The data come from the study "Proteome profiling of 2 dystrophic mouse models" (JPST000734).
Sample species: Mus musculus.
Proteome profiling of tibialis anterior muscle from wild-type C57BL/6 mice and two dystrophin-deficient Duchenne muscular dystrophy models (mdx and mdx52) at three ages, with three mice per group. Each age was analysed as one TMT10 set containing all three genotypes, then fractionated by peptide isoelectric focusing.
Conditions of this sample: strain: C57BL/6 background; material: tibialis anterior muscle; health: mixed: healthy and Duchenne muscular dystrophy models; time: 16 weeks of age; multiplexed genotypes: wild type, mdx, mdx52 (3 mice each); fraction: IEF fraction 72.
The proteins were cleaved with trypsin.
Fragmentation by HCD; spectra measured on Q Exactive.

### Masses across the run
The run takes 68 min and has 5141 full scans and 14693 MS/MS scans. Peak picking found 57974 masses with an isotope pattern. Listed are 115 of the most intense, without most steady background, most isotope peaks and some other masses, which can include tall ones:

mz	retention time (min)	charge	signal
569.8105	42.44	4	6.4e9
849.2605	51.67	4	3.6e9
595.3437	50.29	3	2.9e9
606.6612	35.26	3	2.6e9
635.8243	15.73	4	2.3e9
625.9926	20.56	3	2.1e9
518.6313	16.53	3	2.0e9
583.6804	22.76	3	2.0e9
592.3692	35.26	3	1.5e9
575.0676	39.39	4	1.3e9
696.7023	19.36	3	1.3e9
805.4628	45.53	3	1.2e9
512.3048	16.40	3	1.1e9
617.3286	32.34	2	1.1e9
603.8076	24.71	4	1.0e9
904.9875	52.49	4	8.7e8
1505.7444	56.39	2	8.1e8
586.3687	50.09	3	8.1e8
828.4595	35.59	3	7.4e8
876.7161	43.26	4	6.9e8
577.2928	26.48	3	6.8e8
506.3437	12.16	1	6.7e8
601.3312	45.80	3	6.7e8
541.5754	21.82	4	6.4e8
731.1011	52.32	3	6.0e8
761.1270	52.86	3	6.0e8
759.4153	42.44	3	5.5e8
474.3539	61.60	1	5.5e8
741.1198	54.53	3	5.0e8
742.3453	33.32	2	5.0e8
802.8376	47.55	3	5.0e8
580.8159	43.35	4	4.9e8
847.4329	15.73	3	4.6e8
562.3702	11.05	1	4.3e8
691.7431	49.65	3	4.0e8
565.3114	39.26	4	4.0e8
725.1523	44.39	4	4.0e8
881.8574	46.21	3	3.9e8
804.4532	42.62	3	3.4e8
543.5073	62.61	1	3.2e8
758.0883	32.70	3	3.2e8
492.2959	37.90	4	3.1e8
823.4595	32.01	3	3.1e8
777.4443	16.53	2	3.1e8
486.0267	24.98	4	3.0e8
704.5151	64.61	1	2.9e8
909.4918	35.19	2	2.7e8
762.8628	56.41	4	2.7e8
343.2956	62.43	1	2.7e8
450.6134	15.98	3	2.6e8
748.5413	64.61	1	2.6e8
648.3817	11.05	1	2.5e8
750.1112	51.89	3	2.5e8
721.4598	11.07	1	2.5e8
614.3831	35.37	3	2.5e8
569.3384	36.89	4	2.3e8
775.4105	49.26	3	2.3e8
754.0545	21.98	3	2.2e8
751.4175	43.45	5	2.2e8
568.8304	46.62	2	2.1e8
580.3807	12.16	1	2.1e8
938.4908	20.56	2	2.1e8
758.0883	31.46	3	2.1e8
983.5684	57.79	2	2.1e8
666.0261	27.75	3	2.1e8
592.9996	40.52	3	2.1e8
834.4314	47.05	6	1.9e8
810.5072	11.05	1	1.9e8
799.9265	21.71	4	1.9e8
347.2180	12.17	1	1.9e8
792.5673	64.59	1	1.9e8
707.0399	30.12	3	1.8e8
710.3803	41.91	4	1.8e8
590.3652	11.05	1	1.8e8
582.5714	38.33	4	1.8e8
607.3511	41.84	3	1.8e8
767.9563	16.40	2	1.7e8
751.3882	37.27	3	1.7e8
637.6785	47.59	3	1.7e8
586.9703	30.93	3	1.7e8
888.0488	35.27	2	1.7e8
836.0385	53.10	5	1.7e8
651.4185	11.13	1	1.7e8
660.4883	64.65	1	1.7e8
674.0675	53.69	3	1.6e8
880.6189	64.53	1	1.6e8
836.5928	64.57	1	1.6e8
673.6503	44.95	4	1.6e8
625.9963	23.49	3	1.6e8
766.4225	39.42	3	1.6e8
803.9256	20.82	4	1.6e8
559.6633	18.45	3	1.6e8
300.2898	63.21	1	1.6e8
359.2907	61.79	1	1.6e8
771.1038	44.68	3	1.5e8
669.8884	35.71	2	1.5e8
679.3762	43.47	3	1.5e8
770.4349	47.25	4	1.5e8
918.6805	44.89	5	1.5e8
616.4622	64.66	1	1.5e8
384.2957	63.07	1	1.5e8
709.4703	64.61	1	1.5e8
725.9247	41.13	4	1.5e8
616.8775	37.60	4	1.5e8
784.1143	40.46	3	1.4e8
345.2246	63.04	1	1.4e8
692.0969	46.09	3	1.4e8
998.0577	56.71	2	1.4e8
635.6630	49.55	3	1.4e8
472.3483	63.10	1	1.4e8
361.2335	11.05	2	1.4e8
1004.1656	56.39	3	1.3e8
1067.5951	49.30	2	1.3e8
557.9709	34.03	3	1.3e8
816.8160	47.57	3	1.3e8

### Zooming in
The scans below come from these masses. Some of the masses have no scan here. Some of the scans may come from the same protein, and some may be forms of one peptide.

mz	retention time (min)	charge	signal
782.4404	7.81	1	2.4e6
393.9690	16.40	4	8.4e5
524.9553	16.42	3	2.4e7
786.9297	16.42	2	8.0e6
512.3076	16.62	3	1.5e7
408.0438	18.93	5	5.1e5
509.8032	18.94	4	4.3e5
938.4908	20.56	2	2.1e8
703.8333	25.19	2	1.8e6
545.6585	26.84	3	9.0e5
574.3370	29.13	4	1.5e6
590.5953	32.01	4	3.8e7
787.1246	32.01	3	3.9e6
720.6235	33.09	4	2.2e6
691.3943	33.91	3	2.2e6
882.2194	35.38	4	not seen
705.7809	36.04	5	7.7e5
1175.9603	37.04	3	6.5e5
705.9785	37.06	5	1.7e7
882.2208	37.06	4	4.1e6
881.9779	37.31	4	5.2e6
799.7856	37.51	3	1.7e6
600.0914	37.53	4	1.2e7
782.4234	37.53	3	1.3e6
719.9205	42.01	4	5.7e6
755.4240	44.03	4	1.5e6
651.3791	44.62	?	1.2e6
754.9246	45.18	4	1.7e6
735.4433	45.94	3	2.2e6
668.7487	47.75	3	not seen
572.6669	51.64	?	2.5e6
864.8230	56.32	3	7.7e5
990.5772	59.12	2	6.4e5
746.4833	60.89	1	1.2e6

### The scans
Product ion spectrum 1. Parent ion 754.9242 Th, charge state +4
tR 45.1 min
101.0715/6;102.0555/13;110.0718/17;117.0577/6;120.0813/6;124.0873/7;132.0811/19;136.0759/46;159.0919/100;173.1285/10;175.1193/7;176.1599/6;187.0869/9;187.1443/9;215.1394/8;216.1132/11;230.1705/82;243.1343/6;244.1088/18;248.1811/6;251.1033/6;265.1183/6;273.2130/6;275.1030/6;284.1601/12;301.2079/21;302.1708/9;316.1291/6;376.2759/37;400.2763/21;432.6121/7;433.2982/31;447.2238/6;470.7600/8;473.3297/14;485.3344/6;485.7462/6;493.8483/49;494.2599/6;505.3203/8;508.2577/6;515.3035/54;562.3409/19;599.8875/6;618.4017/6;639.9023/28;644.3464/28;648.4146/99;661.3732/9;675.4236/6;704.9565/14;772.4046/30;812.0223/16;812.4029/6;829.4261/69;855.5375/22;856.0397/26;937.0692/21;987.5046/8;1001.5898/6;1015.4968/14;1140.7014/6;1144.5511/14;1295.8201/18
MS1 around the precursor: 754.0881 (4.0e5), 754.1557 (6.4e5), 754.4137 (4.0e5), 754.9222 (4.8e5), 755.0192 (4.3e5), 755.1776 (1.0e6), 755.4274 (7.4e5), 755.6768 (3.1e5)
Sequences that fit: {"[TMT6plex]-AVDEQGWEYSITIPPDRK[TMT6plex]PK[TMT6plex]": 0.99}
Fragment annotation:
376.2759  y1
473.3297  y2
493.8483  y4^2
599.8875  y6^2
1295.8201  y7
648.4146  y7^2
432.6121  y7^3
704.9565  y8^2
812.0223  y10^2
855.5375  y11^2
937.0692  y12^2
1001.5898  y13^2
301.2079  b1
400.2763  b2
515.3035  b3
644.3464  b4
772.4046  b5
829.4261  b6
1015.4968  b7
1144.5511  b8
485.3344  y4-NH3^2
639.9023  y7-NH3^2
812.4029  b6-NH3
273.2130  a1
987.5046  a7
187.1443  internal IT-CO
215.1394  internal IT
216.1132  internal GW-CO
244.1088  internal GW
251.1033  internal YS
284.1601  internal SIT-H2O
302.1708  internal SIT
316.1291  internal WE
101.0715  imm(Q)
102.0555  imm(E)
136.0759  imm(Y)
159.0919  imm(W)
230.1705  cleaved tag
856.0397  y11^2 iso1

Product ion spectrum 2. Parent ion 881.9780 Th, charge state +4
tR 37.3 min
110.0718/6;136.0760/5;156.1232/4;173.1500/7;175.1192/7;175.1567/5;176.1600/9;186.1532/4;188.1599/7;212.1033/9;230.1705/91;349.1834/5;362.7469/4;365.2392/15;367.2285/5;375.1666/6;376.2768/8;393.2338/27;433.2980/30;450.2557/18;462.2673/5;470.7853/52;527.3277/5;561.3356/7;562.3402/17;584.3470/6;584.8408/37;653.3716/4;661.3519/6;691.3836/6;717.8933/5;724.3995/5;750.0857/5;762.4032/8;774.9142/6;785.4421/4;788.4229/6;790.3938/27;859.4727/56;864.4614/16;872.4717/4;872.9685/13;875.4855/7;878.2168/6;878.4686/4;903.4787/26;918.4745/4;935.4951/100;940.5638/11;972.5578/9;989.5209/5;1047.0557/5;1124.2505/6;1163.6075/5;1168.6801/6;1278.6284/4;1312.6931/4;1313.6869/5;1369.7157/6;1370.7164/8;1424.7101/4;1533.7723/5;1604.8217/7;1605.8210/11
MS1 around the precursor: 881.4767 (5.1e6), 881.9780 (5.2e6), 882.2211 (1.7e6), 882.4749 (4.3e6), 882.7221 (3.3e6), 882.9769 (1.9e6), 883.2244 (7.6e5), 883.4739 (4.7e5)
Sequences that fit: {"[TMT6plex]-HK[TMT6plex]TDLNHENLK[TMT6plex]GGDDLDPNYVLSSR": 0.99}
Fragment annotation:
175.1192  y1
349.1834  y3
462.2673  y4
561.3356  y5
724.3995  y6
935.4951  y8
1163.6075  y10
1278.6284  y11
989.5209  y16^2
367.2285  b1
362.7469  b2^2
940.5638  b4
470.7853  b4^2
527.3277  b5^2
584.3470  b6^2
918.4745  y8-NH3
375.1666  internal PNY
110.0718  imm(H)
136.0760  imm(Y)
230.1705  cleaved tag

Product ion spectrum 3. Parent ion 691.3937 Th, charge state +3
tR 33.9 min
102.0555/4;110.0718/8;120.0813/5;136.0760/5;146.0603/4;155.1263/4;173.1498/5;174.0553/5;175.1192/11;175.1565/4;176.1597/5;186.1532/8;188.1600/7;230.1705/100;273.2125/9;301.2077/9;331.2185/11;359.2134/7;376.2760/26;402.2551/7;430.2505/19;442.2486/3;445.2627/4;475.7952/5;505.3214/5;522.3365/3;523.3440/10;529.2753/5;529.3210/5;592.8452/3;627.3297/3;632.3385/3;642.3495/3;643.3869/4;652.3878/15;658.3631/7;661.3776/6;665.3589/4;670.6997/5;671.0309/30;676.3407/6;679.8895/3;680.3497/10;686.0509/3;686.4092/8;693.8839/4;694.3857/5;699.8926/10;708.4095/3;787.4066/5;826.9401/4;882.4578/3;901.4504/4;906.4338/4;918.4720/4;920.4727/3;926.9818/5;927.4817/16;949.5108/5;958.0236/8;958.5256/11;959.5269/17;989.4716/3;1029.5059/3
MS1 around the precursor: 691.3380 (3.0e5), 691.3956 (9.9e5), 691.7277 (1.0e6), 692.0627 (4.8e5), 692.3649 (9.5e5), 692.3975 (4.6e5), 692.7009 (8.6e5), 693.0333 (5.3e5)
Sequences that fit: {"[TMT6plex]-AEVEENQK[TMT6plex]YFK[TMT6plex]": 0.99}
Fragment annotation:
376.2760  y1
523.3440  y2
686.4092  y3
522.3365  y4^2
643.3869  y6^2
301.2077  b1
430.2505  b2
529.3210  b3
658.3631  b4
787.4066  b5
901.4504  b6
1029.5059  b7
693.8839  b8^2
273.2125  a1
402.2551  a2
102.0555  imm(E)
120.0813  imm(F)
136.0760  imm(Y)
230.1705  cleaved tag
694.3857  b8^2 iso1

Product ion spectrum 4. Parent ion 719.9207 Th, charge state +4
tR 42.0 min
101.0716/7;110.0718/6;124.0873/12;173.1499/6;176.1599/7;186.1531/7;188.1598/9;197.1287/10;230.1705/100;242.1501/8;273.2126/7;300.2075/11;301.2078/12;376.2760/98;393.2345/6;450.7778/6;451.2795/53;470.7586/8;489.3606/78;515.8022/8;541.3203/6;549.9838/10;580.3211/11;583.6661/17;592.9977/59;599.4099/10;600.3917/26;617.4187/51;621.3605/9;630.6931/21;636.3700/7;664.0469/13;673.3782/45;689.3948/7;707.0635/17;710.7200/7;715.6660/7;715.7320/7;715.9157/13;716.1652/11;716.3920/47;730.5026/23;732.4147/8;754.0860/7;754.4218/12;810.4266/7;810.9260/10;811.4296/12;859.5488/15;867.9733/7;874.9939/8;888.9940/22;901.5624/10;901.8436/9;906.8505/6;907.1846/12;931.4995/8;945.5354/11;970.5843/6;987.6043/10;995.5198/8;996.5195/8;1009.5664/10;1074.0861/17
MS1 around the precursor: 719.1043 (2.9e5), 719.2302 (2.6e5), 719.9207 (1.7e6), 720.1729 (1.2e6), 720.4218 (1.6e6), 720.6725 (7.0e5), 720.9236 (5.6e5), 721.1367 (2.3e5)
Sequences that fit: {"[TMT6plex]-AQK[TMT6plex]DEEK[TMT6plex]MEIQEIQLK[TMT6plex]": 0.99}
Fragment annotation:
376.2760  y1
489.3606  y2
617.4187  y3
730.5026  y4
859.5488  y5
987.6043  y6
301.2078  b1
451.2795  b4^2
515.8022  b5^2
580.3211  b6^2
549.9838  b8^3
888.9940  b9^2
592.9977  b9^3
945.5354  b10^2
630.6931  b10^3
1009.5664  b11^2
673.3782  b11^3
1074.0861  b12^2
716.3920  b12^3
754.0860  b13^3
599.4099  y3-H2O
600.3917  y3-NH3
970.5843  y6-NH3
273.2126  a1
715.6660  p-NH3^4
242.1501  internal IQ
101.0716  imm(Q)
230.1705  cleaved tag
715.9157  p-NH3^4 iso1
716.1652  p-NH3^4 iso2
754.4218  b13^3 iso1

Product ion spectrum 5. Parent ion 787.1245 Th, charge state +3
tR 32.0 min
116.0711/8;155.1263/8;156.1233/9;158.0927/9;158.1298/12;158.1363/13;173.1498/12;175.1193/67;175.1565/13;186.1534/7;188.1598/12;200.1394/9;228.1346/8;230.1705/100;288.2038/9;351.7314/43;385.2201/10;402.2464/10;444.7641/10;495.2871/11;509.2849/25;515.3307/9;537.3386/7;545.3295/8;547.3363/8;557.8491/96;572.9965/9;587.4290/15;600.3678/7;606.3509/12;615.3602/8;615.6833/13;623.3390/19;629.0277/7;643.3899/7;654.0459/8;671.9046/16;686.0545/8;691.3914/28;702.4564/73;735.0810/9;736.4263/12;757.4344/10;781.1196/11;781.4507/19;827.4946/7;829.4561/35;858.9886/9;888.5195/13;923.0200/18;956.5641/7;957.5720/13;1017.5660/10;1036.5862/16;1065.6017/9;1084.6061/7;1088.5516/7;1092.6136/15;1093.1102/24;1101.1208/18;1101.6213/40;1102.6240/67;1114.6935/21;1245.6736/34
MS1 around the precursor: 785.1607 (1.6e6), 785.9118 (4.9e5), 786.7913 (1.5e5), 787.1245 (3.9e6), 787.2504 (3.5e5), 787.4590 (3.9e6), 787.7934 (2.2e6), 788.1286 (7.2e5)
Sequences that fit: {"[TMT6plex]-K[TMT6plex]DGEEIDK[TMT6plex]NQINIR": 0.99}
Fragment annotation:
175.1193  y1
288.2038  y2
402.2464  y3
515.3307  y4
643.3899  y5
757.4344  y6
1114.6935  y7
557.8491  y7^2
615.3602  y8^2
671.9046  y9^2
736.4263  y10^2
829.4561  y12^2
587.4290  b1
702.4564  b2
351.7314  b2^2
888.5195  b4
444.7641  b4^2
1017.5660  b5
509.2849  b5^2
1245.6736  b7
623.3390  b7^2
858.9886  b9^2
923.0200  b10^2
1036.5862  b12^2
158.0927  y1-NH3
385.2201  y3-NH3
1084.6061  b13-NH3^2
781.1196  p-H2O^3
781.4507  p-NH3^3
200.1394  internal IN-CO
228.1346  internal IN
600.3678  internal K[TMT6plex]NQ
230.1705  cleaved tag

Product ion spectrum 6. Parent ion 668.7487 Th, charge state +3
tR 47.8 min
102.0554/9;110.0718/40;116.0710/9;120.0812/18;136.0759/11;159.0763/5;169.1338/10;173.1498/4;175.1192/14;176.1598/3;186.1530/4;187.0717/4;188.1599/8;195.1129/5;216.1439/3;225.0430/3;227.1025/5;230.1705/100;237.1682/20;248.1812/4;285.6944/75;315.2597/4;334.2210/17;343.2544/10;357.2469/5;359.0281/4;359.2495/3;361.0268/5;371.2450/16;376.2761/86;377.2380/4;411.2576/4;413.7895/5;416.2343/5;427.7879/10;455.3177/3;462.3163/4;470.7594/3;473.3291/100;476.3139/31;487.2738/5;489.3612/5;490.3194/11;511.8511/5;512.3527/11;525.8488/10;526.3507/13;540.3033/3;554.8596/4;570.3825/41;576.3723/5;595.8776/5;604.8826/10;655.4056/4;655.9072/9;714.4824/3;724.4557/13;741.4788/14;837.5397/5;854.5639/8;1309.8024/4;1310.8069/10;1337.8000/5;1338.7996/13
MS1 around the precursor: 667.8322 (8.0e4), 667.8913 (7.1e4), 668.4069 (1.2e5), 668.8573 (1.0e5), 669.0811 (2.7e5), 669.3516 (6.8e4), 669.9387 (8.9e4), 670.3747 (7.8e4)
Sequences that fit: {"[TMT6plex]-LRLEIPVTGEPPPK[TMT6plex]": 0.99}
Fragment annotation:
376.2761  y1
473.3291  y2
237.1682  y2^2
570.3825  y3
285.6944  y3^2
334.2210  y4^2
343.2544  b1
741.4788  b4
371.2450  b4^2
854.5639  b5
427.7879  b5^2
476.3139  b6^2
525.8488  b7^2
576.3723  b8^2
604.8826  b9^2
1337.8000  b10
359.2495  y1-NH3
455.3177  y2-H2O
724.4557  b4-NH3
837.5397  b5-NH3
595.8776  b9-H2O^2
315.2597  a1
1309.8024  a10
159.0763  internal TG
187.0717  internal GE
195.1129  internal PP
227.1025  internal EP
411.2576  internal IPVT
102.0554  imm(E)
230.1705  cleaved tag

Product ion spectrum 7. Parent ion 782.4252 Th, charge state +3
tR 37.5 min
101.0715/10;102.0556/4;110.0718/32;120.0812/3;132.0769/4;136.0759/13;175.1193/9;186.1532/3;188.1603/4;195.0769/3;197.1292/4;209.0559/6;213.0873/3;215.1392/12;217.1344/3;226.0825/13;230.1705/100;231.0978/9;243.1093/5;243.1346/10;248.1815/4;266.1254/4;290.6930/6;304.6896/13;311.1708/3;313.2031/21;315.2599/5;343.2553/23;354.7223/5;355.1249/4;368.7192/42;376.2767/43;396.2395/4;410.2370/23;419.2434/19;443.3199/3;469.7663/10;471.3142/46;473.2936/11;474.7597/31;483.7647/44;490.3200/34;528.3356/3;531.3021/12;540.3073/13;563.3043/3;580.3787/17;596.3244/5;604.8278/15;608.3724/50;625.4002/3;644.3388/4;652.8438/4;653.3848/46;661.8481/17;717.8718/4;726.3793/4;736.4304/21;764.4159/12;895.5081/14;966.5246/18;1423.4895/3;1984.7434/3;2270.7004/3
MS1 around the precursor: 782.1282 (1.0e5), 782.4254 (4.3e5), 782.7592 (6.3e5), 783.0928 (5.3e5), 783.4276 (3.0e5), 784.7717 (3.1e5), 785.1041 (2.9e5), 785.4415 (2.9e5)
Sequences that fit: {"[TMT6plex]-LQHQTELENQLEYNK[TMT6plex]": 0.99}
Fragment annotation:
376.2767  y1
490.3200  y2
653.3848  y3
895.5081  y5
343.2553  b1
471.3142  b2
608.3724  b3
304.6896  b3^2
736.4304  b4
368.7192  b4^2
419.2434  b5^2
966.5246  b6
483.7647  b6^2
540.3073  b7^2
604.8278  b8^2
661.8481  b9^2
473.2936  y2-NH3
764.4159  y4-H2O
410.2370  b5-H2O^2
474.7597  b6-H2O^2
531.3021  b7-H2O^2
652.8438  b9-H2O^2
315.2599  a1
443.3199  a2
580.3787  a3
213.0873  internal TE-H2O
215.1392  internal EL-CO
231.0978  internal TE
243.1093  internal NQ
243.1346  internal EL
266.1254  internal QH
101.0715  imm(Q)
102.0556  imm(E)
110.0718  imm(H)
136.0759  imm(Y)
230.1705  cleaved tag

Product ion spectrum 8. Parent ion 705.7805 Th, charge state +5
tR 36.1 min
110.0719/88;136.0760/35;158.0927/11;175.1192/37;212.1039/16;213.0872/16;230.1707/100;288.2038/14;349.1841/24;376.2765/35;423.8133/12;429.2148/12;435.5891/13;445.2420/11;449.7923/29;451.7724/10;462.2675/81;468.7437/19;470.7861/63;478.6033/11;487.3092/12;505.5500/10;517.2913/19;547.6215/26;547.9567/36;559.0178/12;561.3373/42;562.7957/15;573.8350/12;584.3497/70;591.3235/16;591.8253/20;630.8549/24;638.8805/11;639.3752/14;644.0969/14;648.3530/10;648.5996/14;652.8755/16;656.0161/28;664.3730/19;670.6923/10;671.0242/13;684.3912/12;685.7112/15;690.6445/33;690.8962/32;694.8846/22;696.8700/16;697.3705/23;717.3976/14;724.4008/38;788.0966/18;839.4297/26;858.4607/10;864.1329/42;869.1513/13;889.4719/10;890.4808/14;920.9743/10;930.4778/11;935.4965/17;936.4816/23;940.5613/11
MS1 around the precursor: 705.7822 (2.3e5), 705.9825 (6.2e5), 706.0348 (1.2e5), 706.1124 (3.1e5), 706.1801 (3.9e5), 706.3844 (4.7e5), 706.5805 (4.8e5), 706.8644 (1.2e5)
The same neutral mass as scan 2, in a different charge state. Recurring here: that scan's b4^2, b6^2, y1, y3, y4, y5, y6 and y8.
Sequences that fit: {"[TMT6plex]-HK[TMT6plex]TDLNHENLK[TMT6plex]GGDDLDPNYVLSSR": 0.90}
Fragment annotation:
175.1192  y1
349.1841  y3
462.2675  y4
561.3373  y5
724.4008  y6
935.4965  y8
940.5613  b4
470.7861  b4^2
584.3497  b6^2
652.8755  b7^2
435.5891  b7^3
717.3976  b8^2
478.6033  b8^3
788.0966  b15^3
864.1329  b17^3
158.0927  y1-NH3
445.2420  y4-NH3
212.1039  internal PN
213.0872  internal DP
110.0719  imm(H)
136.0760  imm(Y)
230.1707  cleaved tag

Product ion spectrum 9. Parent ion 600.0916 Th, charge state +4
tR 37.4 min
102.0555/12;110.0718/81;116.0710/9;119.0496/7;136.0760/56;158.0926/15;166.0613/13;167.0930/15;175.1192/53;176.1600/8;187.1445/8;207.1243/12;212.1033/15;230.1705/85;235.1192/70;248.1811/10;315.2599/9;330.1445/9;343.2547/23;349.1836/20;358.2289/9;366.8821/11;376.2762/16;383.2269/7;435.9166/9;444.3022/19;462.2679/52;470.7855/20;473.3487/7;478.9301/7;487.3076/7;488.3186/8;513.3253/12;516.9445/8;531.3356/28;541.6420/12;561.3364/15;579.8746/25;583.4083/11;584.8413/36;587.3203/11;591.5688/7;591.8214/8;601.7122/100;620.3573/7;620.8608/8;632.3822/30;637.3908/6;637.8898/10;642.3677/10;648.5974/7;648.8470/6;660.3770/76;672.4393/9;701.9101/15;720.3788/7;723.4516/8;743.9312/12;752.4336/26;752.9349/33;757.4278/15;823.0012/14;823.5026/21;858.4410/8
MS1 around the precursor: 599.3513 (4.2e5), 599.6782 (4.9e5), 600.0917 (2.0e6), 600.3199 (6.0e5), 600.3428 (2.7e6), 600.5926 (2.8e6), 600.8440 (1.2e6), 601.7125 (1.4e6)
Sequences that fit: {"[TMT6plex]-LTSEPHTEDK[TMT6plex]EALVTIR": 0.99}
Fragment annotation:
175.1192  y1
488.3186  y4
672.4393  y6
579.8746  y8^2
637.3908  y9^2
701.9101  y10^2
752.4336  y11^2
343.2547  b1
444.3022  b2
531.3356  b3
660.3770  b4
757.4278  b5
158.0926  y1-NH3
513.3253  b3-H2O
642.3677  b4-H2O
315.2599  a1
632.3822  a4
102.0555  imm(E)
110.0718  imm(H)
230.1705  cleaved tag
752.9349  y11^2 iso1

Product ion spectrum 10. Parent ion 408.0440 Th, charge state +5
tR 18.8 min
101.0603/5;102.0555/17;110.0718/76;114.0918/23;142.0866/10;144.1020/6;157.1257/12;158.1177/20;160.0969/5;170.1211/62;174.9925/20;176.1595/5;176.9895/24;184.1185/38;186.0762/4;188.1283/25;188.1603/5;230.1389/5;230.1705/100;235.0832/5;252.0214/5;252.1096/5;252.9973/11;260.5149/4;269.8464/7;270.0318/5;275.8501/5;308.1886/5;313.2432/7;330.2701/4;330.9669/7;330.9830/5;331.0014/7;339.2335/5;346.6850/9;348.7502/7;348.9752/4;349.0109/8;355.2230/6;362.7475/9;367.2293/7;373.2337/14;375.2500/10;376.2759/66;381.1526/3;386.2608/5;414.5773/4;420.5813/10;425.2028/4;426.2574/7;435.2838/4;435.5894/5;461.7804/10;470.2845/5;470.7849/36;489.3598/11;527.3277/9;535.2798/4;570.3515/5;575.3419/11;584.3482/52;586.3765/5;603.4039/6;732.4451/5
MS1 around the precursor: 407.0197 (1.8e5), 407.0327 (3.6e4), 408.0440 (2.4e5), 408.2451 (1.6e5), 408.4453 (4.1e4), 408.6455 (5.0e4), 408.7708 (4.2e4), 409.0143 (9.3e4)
Compared with scan 8, the neutral mass is about 1488.68 Da lighter. The peaks in common include scan 8's b4^2, b6^2 and b7^3.
Sequences that fit: {"[TMT6plex]-HK[TMT6plex]TDLNHENLK[TMT6plex]": 0.99}
Fragment annotation:
376.2759  y1
489.3598  y2
603.4039  y3
732.4451  y4
367.2293  b1
184.1185  b1^2
362.7475  b2^2
275.8501  b3^3
470.7849  b4^2
527.3277  b5^2
584.3482  b6^2
435.5894  b7^3
586.3765  y3-NH3
461.7804  b4-H2O^2
575.3419  b6-H2O^2
339.2335  a1
252.1096  internal NH
381.1526  internal NHE
102.0555  imm(E)
110.0718  imm(H)
230.1705  cleaved tag

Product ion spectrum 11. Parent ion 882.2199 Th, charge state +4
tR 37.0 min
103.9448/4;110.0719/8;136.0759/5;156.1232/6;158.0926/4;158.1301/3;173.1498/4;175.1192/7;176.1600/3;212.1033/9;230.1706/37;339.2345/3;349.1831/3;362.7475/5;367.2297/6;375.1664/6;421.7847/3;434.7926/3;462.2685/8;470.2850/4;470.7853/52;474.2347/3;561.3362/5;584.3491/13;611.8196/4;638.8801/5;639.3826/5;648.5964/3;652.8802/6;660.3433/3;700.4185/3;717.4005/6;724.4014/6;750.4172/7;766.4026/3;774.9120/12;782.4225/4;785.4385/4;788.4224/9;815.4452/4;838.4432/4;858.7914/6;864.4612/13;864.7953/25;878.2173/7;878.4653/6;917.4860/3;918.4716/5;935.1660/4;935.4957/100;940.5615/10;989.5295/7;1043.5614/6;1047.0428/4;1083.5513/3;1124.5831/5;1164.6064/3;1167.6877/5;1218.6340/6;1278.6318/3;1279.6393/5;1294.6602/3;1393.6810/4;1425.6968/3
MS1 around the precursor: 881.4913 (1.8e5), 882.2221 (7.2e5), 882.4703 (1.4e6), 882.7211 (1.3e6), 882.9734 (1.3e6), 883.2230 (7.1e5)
Relative to scan 2, this peptide measures about 0.97 Da heavier. Shared peaks include scan 2's y1, y3, y4, y5, y6, y8, y11 and y16^2.
Sequences that fit: {"[TMT6plex]-HK[TMT6plex]TDLNHEN[Deamidated]LK[TMT6plex]GGDDLDPNYVLSSR": 0.99}
Fragment annotation:
175.1192  y1
349.1831  y3
462.2685  y4
561.3362  y5
724.4014  y6
838.4432  y7
935.4957  y8
1278.6318  y11
989.5295  y16^2
1047.0428  y17^2
367.2297  b1
362.7475  b2^2
940.5615  b4
470.7853  b4^2
1167.6877  b6
584.3491  b6^2
652.8802  b7^2
717.4005  b8^2
774.9120  b9^2
788.4224  b15^3
864.4612  b17^3
158.0926  y1-NH3
917.4860  y8-H2O
918.4716  y8-NH3
766.4026  b9-NH3^2
339.2345  a1
212.1033  internal PN
375.1664  internal PNY
474.2347  internal PNYV
110.0719  imm(H)
136.0759  imm(Y)
230.1706  cleaved tag
864.7953  b17^3 iso1

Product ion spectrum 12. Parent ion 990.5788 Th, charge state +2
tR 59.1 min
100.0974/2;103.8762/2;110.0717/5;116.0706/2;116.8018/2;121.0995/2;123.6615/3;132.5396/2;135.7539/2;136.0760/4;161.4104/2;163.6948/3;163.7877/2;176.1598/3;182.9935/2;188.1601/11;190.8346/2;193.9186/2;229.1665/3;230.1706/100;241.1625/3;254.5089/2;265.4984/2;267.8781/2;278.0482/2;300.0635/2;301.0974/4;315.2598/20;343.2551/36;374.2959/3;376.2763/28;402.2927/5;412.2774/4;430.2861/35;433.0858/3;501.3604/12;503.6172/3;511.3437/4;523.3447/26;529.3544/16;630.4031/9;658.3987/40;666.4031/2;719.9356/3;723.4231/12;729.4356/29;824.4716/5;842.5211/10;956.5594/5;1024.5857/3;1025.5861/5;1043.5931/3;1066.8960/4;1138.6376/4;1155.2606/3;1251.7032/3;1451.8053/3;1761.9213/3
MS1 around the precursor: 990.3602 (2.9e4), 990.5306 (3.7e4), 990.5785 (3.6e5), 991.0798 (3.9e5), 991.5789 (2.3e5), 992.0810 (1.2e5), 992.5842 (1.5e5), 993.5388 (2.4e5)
Sequences that fit: {"[TMT6plex]-LSVEALNSLTGE[Methyl]FK[TMT6plex]": 0.90}
Fragment annotation:
376.2763  y1
523.3447  y2
666.4031  y3
723.4231  y4
824.4716  y5
1024.5857  y7
1138.6376  y8
1451.8053  y11
343.2551  b1
430.2861  b2
529.3544  b3
658.3987  b4
729.4356  b5
842.5211  b6
956.5594  b7
1043.5931  b8
412.2774  b2-H2O
511.3437  b3-H2O
1025.5861  b8-H2O
315.2598  a1
402.2927  a2
501.3604  a3
630.4031  a4
230.1706  cleaved tag

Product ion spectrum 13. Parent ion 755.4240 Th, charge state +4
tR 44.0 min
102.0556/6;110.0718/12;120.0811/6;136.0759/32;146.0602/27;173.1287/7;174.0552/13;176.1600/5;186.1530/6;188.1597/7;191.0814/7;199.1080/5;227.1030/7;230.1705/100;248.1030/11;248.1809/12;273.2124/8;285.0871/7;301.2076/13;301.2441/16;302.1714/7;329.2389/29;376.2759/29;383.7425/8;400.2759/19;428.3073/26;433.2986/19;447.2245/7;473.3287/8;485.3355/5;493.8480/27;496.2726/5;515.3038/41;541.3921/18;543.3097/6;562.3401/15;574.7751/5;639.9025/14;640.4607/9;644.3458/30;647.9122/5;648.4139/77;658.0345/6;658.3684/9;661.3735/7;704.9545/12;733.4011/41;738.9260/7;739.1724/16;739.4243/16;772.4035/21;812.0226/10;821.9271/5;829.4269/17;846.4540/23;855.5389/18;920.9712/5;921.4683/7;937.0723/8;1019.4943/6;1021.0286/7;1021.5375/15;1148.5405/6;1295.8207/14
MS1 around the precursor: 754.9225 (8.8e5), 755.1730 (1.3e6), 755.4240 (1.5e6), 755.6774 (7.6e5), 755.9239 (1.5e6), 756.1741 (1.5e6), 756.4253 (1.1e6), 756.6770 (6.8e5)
Sequences that fit: {"[TMT6plex]-AVDEQGWEYSITIPPDRK[TMT6plex]PK[TMT6plex] via the M+2 peak": 0.99}
Fragment annotation:
376.2759  y1
473.3287  y2
493.8480  y4^2
1295.8207  y7
648.4139  y7^2
704.9545  y8^2
812.0226  y10^2
855.5389  y11^2
937.0723  y12^2
301.2076  b1
400.2759  b2
515.3038  b3
644.3458  b4
772.4035  b5
829.4269  b6
485.3355  y4-NH3^2
639.9025  y7-NH3^2
273.2124  a1
302.1714  internal SIT
102.0556  imm(E)
136.0759  imm(Y)
230.1705  cleaved tag

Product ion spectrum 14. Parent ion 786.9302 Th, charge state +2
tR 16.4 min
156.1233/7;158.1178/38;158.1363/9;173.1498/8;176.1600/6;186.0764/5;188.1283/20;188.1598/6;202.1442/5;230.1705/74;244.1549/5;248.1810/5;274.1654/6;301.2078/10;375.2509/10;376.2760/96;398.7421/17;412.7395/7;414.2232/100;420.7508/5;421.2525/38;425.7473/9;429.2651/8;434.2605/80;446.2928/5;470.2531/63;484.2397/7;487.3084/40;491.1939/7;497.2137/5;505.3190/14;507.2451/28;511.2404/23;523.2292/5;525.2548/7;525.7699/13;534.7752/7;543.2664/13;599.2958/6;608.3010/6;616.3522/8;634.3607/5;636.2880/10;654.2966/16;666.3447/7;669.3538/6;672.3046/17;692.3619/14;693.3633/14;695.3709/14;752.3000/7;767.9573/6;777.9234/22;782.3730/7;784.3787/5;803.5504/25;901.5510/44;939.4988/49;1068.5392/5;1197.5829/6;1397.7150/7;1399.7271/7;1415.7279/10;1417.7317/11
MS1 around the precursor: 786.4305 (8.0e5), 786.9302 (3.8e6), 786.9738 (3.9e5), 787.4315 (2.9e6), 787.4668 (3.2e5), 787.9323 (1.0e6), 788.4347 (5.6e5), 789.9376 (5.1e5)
Sequences that fit: {"[TMT6plex]-AQK[TMT6plex]DEEK[TMT6plex] with a calcium ion in place of two protons (+37.947 Da); the site is not settled": 0.90}
Fragment annotation:
376.2760  y1
505.3190  y2
672.3046  y3
301.2078  b1
429.2651  b2
901.5510  b4
1068.5392  b5
534.7752  b5^2
1197.5829  b6
599.2958  b6^2
487.3084  y2-H2O
654.2966  y3-H2O
525.7699  b5-H2O^2
777.9234  p-H2O^2
230.1705  cleaved tag

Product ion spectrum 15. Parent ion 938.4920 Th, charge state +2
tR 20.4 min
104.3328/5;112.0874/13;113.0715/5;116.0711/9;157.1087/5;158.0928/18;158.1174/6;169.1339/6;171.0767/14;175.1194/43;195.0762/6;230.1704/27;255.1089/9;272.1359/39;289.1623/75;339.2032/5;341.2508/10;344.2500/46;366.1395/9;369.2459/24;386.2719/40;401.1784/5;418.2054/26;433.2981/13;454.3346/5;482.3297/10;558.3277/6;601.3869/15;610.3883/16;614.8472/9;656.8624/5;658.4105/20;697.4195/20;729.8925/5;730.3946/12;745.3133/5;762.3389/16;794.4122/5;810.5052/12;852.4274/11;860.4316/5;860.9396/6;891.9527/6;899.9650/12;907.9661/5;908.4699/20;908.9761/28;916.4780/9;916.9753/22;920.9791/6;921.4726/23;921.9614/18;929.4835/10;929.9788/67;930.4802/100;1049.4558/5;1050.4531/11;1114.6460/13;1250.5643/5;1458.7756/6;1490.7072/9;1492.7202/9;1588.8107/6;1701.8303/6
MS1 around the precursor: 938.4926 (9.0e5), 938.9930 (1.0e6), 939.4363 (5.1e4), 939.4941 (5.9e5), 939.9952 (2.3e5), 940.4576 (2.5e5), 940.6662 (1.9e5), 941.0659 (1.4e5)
Sequences that fit: {"[TMT6plex]-RLQSIGTENTEENR": 0.99}
Fragment annotation:
175.1194  y1
289.1623  y2
418.2054  y3
762.3389  y6
1049.4558  y9
1490.7072  y13
386.2719  b1
1114.6460  b8
614.8472  b9^2
1458.7756  b11
729.8925  b11^2
794.4122  b12^2
157.1087  y1-H2O
158.0928  y1-NH3
272.1359  y2-NH3
401.1784  y3-NH3
745.3133  y6-NH3
482.3297  b2-NH3
610.3883  b3-NH3
697.4195  b4-NH3
810.5052  b5-NH3
656.8624  b10-NH3^2
929.4835  p-H2O^2
929.9788  p-NH3^2
112.0874  imm(R-NH3)
230.1704  cleaved tag
930.4802  p-NH3^2 iso1

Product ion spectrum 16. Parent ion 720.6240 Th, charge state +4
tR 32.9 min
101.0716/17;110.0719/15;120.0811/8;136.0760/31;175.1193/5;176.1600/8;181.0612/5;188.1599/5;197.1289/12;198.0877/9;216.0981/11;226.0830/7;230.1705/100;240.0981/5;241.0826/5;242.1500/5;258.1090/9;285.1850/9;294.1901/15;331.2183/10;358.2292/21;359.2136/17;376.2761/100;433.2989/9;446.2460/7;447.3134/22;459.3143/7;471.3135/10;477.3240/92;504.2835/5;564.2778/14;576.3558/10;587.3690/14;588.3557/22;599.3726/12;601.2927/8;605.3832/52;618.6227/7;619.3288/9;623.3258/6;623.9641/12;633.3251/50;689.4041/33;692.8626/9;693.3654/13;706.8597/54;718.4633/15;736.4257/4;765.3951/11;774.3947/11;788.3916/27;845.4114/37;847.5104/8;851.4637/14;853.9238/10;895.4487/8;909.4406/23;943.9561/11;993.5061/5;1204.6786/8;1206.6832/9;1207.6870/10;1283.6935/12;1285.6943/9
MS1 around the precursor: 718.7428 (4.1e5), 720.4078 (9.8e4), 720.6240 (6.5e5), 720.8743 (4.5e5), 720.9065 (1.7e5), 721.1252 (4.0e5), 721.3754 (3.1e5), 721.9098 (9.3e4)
Sequences that fit: {"[TMT6plex]-QLQHDREEFYNQSQELQTK[TMT6plex]": 0.99}
Fragment annotation:
376.2761  y1
477.3240  y2
605.3832  y3
718.4633  y4
847.5104  y5
358.2292  b1
471.3135  b2
599.3726  b3
736.4257  b4
851.4637  b5
504.2835  b6^2
633.3251  b8^2
706.8597  b9^2
788.3916  b10^2
845.4114  b11^2
909.4406  b12^2
459.3143  y2-H2O
587.3690  y3-H2O
588.3557  y3-NH3
294.1901  y3-H2O^2
943.9561  b13-H2O^2
198.0877  internal QS-H2O
216.0981  internal QS
240.0981  internal QE-H2O
242.1500  internal LQ
258.1090  internal QE
101.0716  imm(Q)
110.0719  imm(H)
120.0811  imm(F)
136.0760  imm(Y)
230.1705  cleaved tag

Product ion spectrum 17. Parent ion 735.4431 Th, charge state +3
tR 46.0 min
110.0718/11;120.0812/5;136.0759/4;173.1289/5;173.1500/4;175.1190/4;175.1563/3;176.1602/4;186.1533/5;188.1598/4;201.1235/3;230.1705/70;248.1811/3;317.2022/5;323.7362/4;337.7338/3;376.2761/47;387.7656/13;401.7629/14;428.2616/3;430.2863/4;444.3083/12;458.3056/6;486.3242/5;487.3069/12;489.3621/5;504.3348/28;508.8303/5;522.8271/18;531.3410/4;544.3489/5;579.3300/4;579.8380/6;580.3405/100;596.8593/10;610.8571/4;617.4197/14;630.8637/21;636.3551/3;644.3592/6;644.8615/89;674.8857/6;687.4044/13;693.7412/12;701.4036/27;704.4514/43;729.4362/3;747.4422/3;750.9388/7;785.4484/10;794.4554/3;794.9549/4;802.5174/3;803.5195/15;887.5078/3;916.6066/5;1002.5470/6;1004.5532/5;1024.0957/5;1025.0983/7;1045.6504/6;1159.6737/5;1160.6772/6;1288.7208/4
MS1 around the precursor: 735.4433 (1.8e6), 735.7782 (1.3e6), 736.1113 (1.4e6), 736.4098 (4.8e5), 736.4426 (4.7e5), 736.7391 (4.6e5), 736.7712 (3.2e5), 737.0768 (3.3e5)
Sequences that fit: {"[TMT6plex]-SK[TMT6plex]QLEDELVSLQK[TMT6plex]": 0.99}
Fragment annotation:
376.2761  y1
504.3348  y2
617.4197  y3
704.4514  y4
803.5195  y5
916.6066  y6
1045.6504  y7
1160.6772  y8
317.2022  b1
337.7338  b2^2
802.5174  b3
401.7629  b3^2
458.3056  b4^2
522.8271  b5^2
1159.6737  b6
580.3405  b6^2
1288.7208  b7
644.8615  b7^2
701.4036  b8^2
750.9388  b9^2
794.4554  b10^2
486.3242  y2-H2O
487.3069  y2-NH3
636.3551  b7-NH3^2
785.4484  b10-H2O^2
729.4362  p-H2O^3
173.1289  internal SL-CO
201.1235  internal SL
230.1705  cleaved tag
794.9549  b10^2 iso1

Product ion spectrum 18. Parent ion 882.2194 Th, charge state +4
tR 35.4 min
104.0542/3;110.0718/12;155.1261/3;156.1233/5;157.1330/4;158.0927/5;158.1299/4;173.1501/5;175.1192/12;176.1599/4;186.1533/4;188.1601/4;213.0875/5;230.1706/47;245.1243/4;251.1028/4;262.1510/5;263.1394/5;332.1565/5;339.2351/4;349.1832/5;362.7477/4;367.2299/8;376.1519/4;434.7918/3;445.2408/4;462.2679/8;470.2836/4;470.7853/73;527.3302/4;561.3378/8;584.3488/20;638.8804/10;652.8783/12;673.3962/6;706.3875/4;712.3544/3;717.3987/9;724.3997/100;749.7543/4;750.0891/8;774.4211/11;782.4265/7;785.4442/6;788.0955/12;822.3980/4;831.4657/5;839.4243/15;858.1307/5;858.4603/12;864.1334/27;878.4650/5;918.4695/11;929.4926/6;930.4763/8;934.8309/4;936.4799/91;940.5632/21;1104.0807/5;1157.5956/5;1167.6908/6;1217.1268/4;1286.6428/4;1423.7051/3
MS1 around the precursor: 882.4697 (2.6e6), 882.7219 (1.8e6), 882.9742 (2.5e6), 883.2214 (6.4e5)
Same precursor as scan 11, but 2 min earlier. A modification may sit on another residue here, which would move the fragments between the two sites. The peaks in common include that scan's b6^2, b7^2, b8^2, y1, y3, y4, y5 and y6.
Sequences that fit: {"[TMT6plex]-HK[TMT6plex]TDLNHENLK[TMT6plex]GGDDLDPN[Deamidated]YVLSSR": 0.99}
Fragment annotation:
175.1192  y1
262.1510  y2
349.1832  y3
462.2679  y4
561.3378  y5
724.3997  y6
839.4243  y7
936.4799  y8
367.2299  b1
362.7477  b2^2
940.5632  b4
470.7853  b4^2
527.3302  b5^2
1167.6908  b6
584.3488  b6^2
652.8783  b7^2
717.3987  b8^2
774.4211  b9^2
673.3962  b11^3
749.7543  b14^3
788.0955  b15^3
864.1334  b17^3
934.8309  b19^3
158.0927  y1-NH3
245.1243  y2-NH3
332.1565  y3-NH3
445.2408  y4-NH3
706.3875  y6-H2O
822.3980  y7-NH3
918.4695  y8-H2O
339.2351  a1
213.0875  internal DP
263.1394  internal YV
376.1519  internal PN[Deamidated]Y
110.0718  imm(H)
230.1706  cleaved tag
750.0891  b14^3 iso1

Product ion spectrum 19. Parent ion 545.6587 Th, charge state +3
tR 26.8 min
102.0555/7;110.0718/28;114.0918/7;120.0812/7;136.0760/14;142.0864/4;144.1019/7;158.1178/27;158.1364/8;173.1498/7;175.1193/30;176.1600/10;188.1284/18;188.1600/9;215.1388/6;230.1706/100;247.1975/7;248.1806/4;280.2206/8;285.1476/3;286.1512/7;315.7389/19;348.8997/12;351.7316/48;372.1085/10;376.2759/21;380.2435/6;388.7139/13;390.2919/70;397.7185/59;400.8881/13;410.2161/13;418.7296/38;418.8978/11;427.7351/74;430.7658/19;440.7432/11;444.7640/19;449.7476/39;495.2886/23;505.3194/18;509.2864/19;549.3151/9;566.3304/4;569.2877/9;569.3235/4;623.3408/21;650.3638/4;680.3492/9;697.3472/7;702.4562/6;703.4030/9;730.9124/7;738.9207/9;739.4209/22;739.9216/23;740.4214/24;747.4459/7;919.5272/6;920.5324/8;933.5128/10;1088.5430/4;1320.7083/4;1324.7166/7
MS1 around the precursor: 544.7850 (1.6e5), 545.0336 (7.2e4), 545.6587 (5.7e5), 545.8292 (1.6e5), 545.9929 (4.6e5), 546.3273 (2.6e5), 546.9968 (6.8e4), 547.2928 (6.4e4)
Sequences that fit: unknown

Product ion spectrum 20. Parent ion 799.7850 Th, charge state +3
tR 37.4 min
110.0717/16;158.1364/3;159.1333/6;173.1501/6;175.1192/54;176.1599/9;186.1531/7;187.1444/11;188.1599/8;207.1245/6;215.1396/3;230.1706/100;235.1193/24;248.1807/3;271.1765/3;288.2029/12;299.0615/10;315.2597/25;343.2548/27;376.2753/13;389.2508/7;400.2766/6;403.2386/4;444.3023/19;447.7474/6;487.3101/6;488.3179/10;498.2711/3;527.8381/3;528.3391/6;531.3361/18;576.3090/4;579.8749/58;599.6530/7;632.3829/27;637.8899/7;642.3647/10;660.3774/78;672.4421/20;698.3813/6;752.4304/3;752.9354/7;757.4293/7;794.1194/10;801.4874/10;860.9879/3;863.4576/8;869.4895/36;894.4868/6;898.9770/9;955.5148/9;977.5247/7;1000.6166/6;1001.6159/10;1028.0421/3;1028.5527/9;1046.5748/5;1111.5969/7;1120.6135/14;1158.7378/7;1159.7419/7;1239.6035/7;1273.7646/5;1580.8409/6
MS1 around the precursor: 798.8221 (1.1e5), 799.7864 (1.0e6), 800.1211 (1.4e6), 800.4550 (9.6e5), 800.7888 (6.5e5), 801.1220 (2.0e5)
Same neutral mass as scan 9, at another charge and at about the same time. Shared peaks include that scan's b3, b4, b5, y1, y4, y6, y8^2 and y11^2.
Sequences that fit: {"[TMT6plex]-LTSEPHTEDK[TMT6plex]EALVTIR": 0.99}
Fragment annotation:
175.1192  y1
288.2029  y2
389.2508  y3
488.3179  y4
672.4421  y6
801.4874  y7
1158.7378  y8
579.8749  y8^2
1273.7646  y9
752.4304  y11^2
869.4895  y13^2
977.5247  y15^2
1028.0421  y16^2
343.2548  b1
444.3023  b2
531.3361  b3
660.3774  b4
757.4293  b5
894.4868  b6
447.7474  b6^2
498.2711  b7^2
1239.6035  b9
863.4576  b11^2
898.9770  b12^2
955.5148  b13^2
271.1765  y2-NH3
642.3647  b4-H2O
1046.5748  b15-H2O^2
315.2597  a1
632.3829  a4
187.1444  internal TI-CO
207.1245  internal PH-CO
215.1396  internal TI
235.1193  internal PH
487.3101  internal K[TMT6plex]E
110.0717  imm(H)
230.1706  cleaved tag
1159.7419  y8 iso1

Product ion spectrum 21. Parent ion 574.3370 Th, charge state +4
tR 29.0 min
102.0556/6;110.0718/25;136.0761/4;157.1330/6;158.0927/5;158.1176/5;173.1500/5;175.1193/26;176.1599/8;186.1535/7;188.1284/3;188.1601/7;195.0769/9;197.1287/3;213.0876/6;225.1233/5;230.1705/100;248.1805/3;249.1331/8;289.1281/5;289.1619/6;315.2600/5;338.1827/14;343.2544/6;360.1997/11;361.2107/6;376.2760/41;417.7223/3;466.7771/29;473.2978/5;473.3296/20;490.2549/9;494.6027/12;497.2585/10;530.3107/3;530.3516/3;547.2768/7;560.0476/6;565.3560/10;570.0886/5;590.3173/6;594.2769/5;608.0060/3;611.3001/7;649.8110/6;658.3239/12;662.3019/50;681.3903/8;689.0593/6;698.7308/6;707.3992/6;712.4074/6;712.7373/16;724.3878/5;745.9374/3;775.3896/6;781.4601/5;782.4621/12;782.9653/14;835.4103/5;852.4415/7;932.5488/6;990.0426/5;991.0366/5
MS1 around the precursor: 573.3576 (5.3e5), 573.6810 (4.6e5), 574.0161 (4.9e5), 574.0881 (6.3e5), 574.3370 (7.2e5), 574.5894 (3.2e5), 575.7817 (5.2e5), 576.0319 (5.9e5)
Sequences that fit: {"[TMT6plex]-TK[TMT6plex]EDEWK[TMT6plex]DTPK[TMT6plex] via the M+1 peak": 0.35, "something unlisted": 0.65}
Fragment annotation:
376.2760  y1
473.3296  y2
681.3903  y7^2
932.5488  b4
466.7771  b4^2
102.0556  imm(E)
230.1705  cleaved tag

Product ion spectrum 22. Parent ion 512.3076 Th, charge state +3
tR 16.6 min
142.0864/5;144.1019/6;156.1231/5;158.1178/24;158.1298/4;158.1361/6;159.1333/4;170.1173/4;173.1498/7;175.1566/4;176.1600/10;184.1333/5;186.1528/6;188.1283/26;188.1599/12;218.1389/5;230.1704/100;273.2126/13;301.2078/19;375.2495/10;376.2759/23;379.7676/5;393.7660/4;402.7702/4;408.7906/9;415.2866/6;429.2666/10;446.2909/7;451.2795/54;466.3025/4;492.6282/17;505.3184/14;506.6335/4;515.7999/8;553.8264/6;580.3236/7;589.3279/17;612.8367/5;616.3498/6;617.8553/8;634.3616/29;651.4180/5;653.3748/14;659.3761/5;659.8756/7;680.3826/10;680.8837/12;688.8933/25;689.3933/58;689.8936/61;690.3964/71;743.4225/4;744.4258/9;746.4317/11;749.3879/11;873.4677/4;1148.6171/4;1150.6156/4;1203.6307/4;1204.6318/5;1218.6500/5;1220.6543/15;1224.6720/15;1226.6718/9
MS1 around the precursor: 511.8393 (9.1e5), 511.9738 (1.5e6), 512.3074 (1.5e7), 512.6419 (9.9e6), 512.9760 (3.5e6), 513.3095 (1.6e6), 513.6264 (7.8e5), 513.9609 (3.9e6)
Against scan 14, the neutral mass is about 37.94 Da lighter. Shared peaks include that scan's b1, b2, y1 and y2. Moved by the same mass, divided by the ion's charge: scan 14's b5^2 to 515.7999, b6^2 to 580.3236, y3 to 634.3616.
Sequences that fit: {"[TMT6plex]-AQK[TMT6plex]DEEK[TMT6plex]": 0.99}
Fragment annotation:
376.2759  y1
505.3184  y2
634.3616  y3
749.3879  y4
553.8264  y5^2
617.8553  y6^2
301.2078  b1
429.2666  b2
393.7660  b3^2
451.2795  b4^2
515.7999  b5^2
580.3236  b6^2
616.3498  y3-H2O
273.2126  a1
506.6335  p-NH3^3
230.1704  cleaved tag

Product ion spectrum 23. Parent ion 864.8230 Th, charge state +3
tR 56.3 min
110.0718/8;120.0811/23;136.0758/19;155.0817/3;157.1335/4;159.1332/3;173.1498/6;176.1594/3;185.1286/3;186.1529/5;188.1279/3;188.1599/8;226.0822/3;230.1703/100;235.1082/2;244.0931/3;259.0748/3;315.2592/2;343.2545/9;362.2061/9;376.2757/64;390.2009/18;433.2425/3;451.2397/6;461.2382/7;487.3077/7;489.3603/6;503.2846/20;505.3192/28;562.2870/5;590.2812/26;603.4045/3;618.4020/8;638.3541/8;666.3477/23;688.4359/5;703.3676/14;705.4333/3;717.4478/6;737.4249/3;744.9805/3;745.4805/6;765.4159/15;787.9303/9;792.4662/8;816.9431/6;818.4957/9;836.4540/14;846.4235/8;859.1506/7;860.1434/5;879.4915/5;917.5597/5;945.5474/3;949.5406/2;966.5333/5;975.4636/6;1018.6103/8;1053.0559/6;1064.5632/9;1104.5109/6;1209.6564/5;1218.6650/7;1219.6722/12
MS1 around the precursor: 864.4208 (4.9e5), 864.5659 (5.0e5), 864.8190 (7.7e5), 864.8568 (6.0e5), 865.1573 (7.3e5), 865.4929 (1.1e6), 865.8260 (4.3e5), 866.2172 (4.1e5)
Sequences that fit: {"[TMT6plex]-C[Carbamidomethyl]AELE[Methyl]EELK[TMT6plex]TVTNNLK[TMT6plex]": 0.85, "something unlisted": 0.15}
Fragment annotation:
376.2757  y1
489.3603  y2
603.4045  y3
717.4478  y4
818.4957  y5
917.5597  y6
1018.6103  y7
688.4359  y8^2
744.9805  y9^2
945.5474  y12^2
390.2009  b1
461.2382  b2
590.2812  b3
703.3676  b4
846.4235  b5
975.4636  b6
1104.5109  b7
787.9303  b9^2
362.2061  a1
433.2425  a2
562.2870  a3
859.1506  p-NH3^3
230.1703  cleaved tag

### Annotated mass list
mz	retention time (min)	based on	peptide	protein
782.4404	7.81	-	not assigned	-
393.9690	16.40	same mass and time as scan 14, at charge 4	[TMT6plex]-AQK[TMT6plex]DEEK[TMT6plex] with a calcium ion in place of two protons (+37.947 Da) (unlocalised)	Tpm1
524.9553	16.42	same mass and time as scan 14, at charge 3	[TMT6plex]-AQK[TMT6plex]DEEK[TMT6plex] plus a calcium ion in place of two protons (+37.947 Da), site not determined	Tpm1
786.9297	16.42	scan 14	[TMT6plex]-AQK[TMT6plex]DEEK[TMT6plex] with a calcium ion in place of two protons (+37.947 Da); the site is not settled	Tpm1
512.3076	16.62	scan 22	[TMT6plex]-AQK[TMT6plex]DEEK[TMT6plex]	Tpm1
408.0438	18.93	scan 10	[TMT6plex]-HK[TMT6plex]TDLNHENLK[TMT6plex]	Ckm
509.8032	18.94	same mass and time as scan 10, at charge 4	[TMT6plex]-HK[TMT6plex]TDLNHENLK[TMT6plex]	Ckm
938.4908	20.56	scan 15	[TMT6plex]-RLQSIGTENTEENR	Aldoa
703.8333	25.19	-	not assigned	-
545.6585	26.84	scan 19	not assigned	-
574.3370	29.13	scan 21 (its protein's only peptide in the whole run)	[TMT6plex]-TK[TMT6plex]EDEWK[TMT6plex]DTPK[TMT6plex] via the M+1 peak (only a guess)	Vps13c, if the peptide is right (rests on one peptide)
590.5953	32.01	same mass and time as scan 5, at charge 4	[TMT6plex]-K[TMT6plex]DGEEIDK[TMT6plex]NQINIR	Mybpc1
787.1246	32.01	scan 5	[TMT6plex]-K[TMT6plex]DGEEIDK[TMT6plex]NQINIR	Mybpc1
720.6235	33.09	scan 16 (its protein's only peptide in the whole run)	[TMT6plex]-QLQHDREEFYNQSQELQTK[TMT6plex]	Tsc1 (rests on one peptide)
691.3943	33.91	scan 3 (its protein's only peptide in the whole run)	[TMT6plex]-AEVEENQK[TMT6plex]YFK[TMT6plex]	Uggt1 (rests on one peptide)
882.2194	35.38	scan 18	[TMT6plex]-HK[TMT6plex]TDLNHENLK[TMT6plex]GGDDLDPN[Deamidated]YVLSSR	Ckm
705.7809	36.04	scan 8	[TMT6plex]-HK[TMT6plex]TDLNHENLK[TMT6plex]GGDDLDPNYVLSSR	Ckm
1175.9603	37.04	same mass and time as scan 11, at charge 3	[TMT6plex]-HK[TMT6plex]TDLNHEN[Deamidated]LK[TMT6plex]GGDDLDPNYVLSSR	Ckm
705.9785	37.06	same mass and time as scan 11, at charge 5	[TMT6plex]-HK[TMT6plex]TDLNHEN[Deamidated]LK[TMT6plex]GGDDLDPNYVLSSR	Ckm
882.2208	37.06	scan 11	[TMT6plex]-HK[TMT6plex]TDLNHEN[Deamidated]LK[TMT6plex]GGDDLDPNYVLSSR	Ckm
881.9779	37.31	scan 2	[TMT6plex]-HK[TMT6plex]TDLNHENLK[TMT6plex]GGDDLDPNYVLSSR	Ckm
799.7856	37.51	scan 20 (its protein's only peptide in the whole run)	[TMT6plex]-LTSEPHTEDK[TMT6plex]EALVTIR	Atxn10 (rests on one peptide)
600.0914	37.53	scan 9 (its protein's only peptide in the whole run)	[TMT6plex]-LTSEPHTEDK[TMT6plex]EALVTIR	Atxn10 (rests on one peptide)
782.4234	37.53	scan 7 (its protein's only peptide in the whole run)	[TMT6plex]-LQHQTELENQLEYNK[TMT6plex]	Taok3 (rests on one peptide)
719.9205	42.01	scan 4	[TMT6plex]-AQK[TMT6plex]DEEK[TMT6plex]MEIQEIQLK[TMT6plex]	Tpm1
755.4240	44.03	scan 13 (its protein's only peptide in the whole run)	[TMT6plex]-AVDEQGWEYSITIPPDRK[TMT6plex]PK[TMT6plex] via the M+2 peak	Dysf (rests on one peptide)
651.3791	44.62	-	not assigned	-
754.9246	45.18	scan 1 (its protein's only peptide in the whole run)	[TMT6plex]-AVDEQGWEYSITIPPDRK[TMT6plex]PK[TMT6plex]	Dysf (rests on one peptide)
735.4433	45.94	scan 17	[TMT6plex]-SK[TMT6plex]QLEDELVSLQK[TMT6plex]	Tpm1
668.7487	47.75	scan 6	[TMT6plex]-LRLEIPVTGEPPPK[TMT6plex]	Mybpc1
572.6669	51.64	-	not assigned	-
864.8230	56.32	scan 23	[TMT6plex]-C[Carbamidomethyl]AELE[Methyl]EELK[TMT6plex]TVTNNLK[TMT6plex]	Tpm1
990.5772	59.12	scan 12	[TMT6plex]-LSVEALNSLTGE[Methyl]FK[TMT6plex]	Ckm
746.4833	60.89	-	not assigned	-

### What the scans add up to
- Scans 2, 8, 10, 11, 12 and 18: 3 peptides of Creatine kinase M-type (Ckm, P07310). These scans cover residues 106-130 and 157-170 of its 381 residues.
- Scans 4, 14, 17, 22 and 23: 4 peptides of Tropomyosin alpha-1 chain (Tpm1, P58771). These scans cover residues 36-48, 134-149 and 190-205 of its 284 residues.
- Scans 5 and 6: 2 peptides of Myosin-binding protein C, slow-type (Mybpc1, Q6P6L5). These scans cover residues 544-557 and 858-871 of its 1124 residues.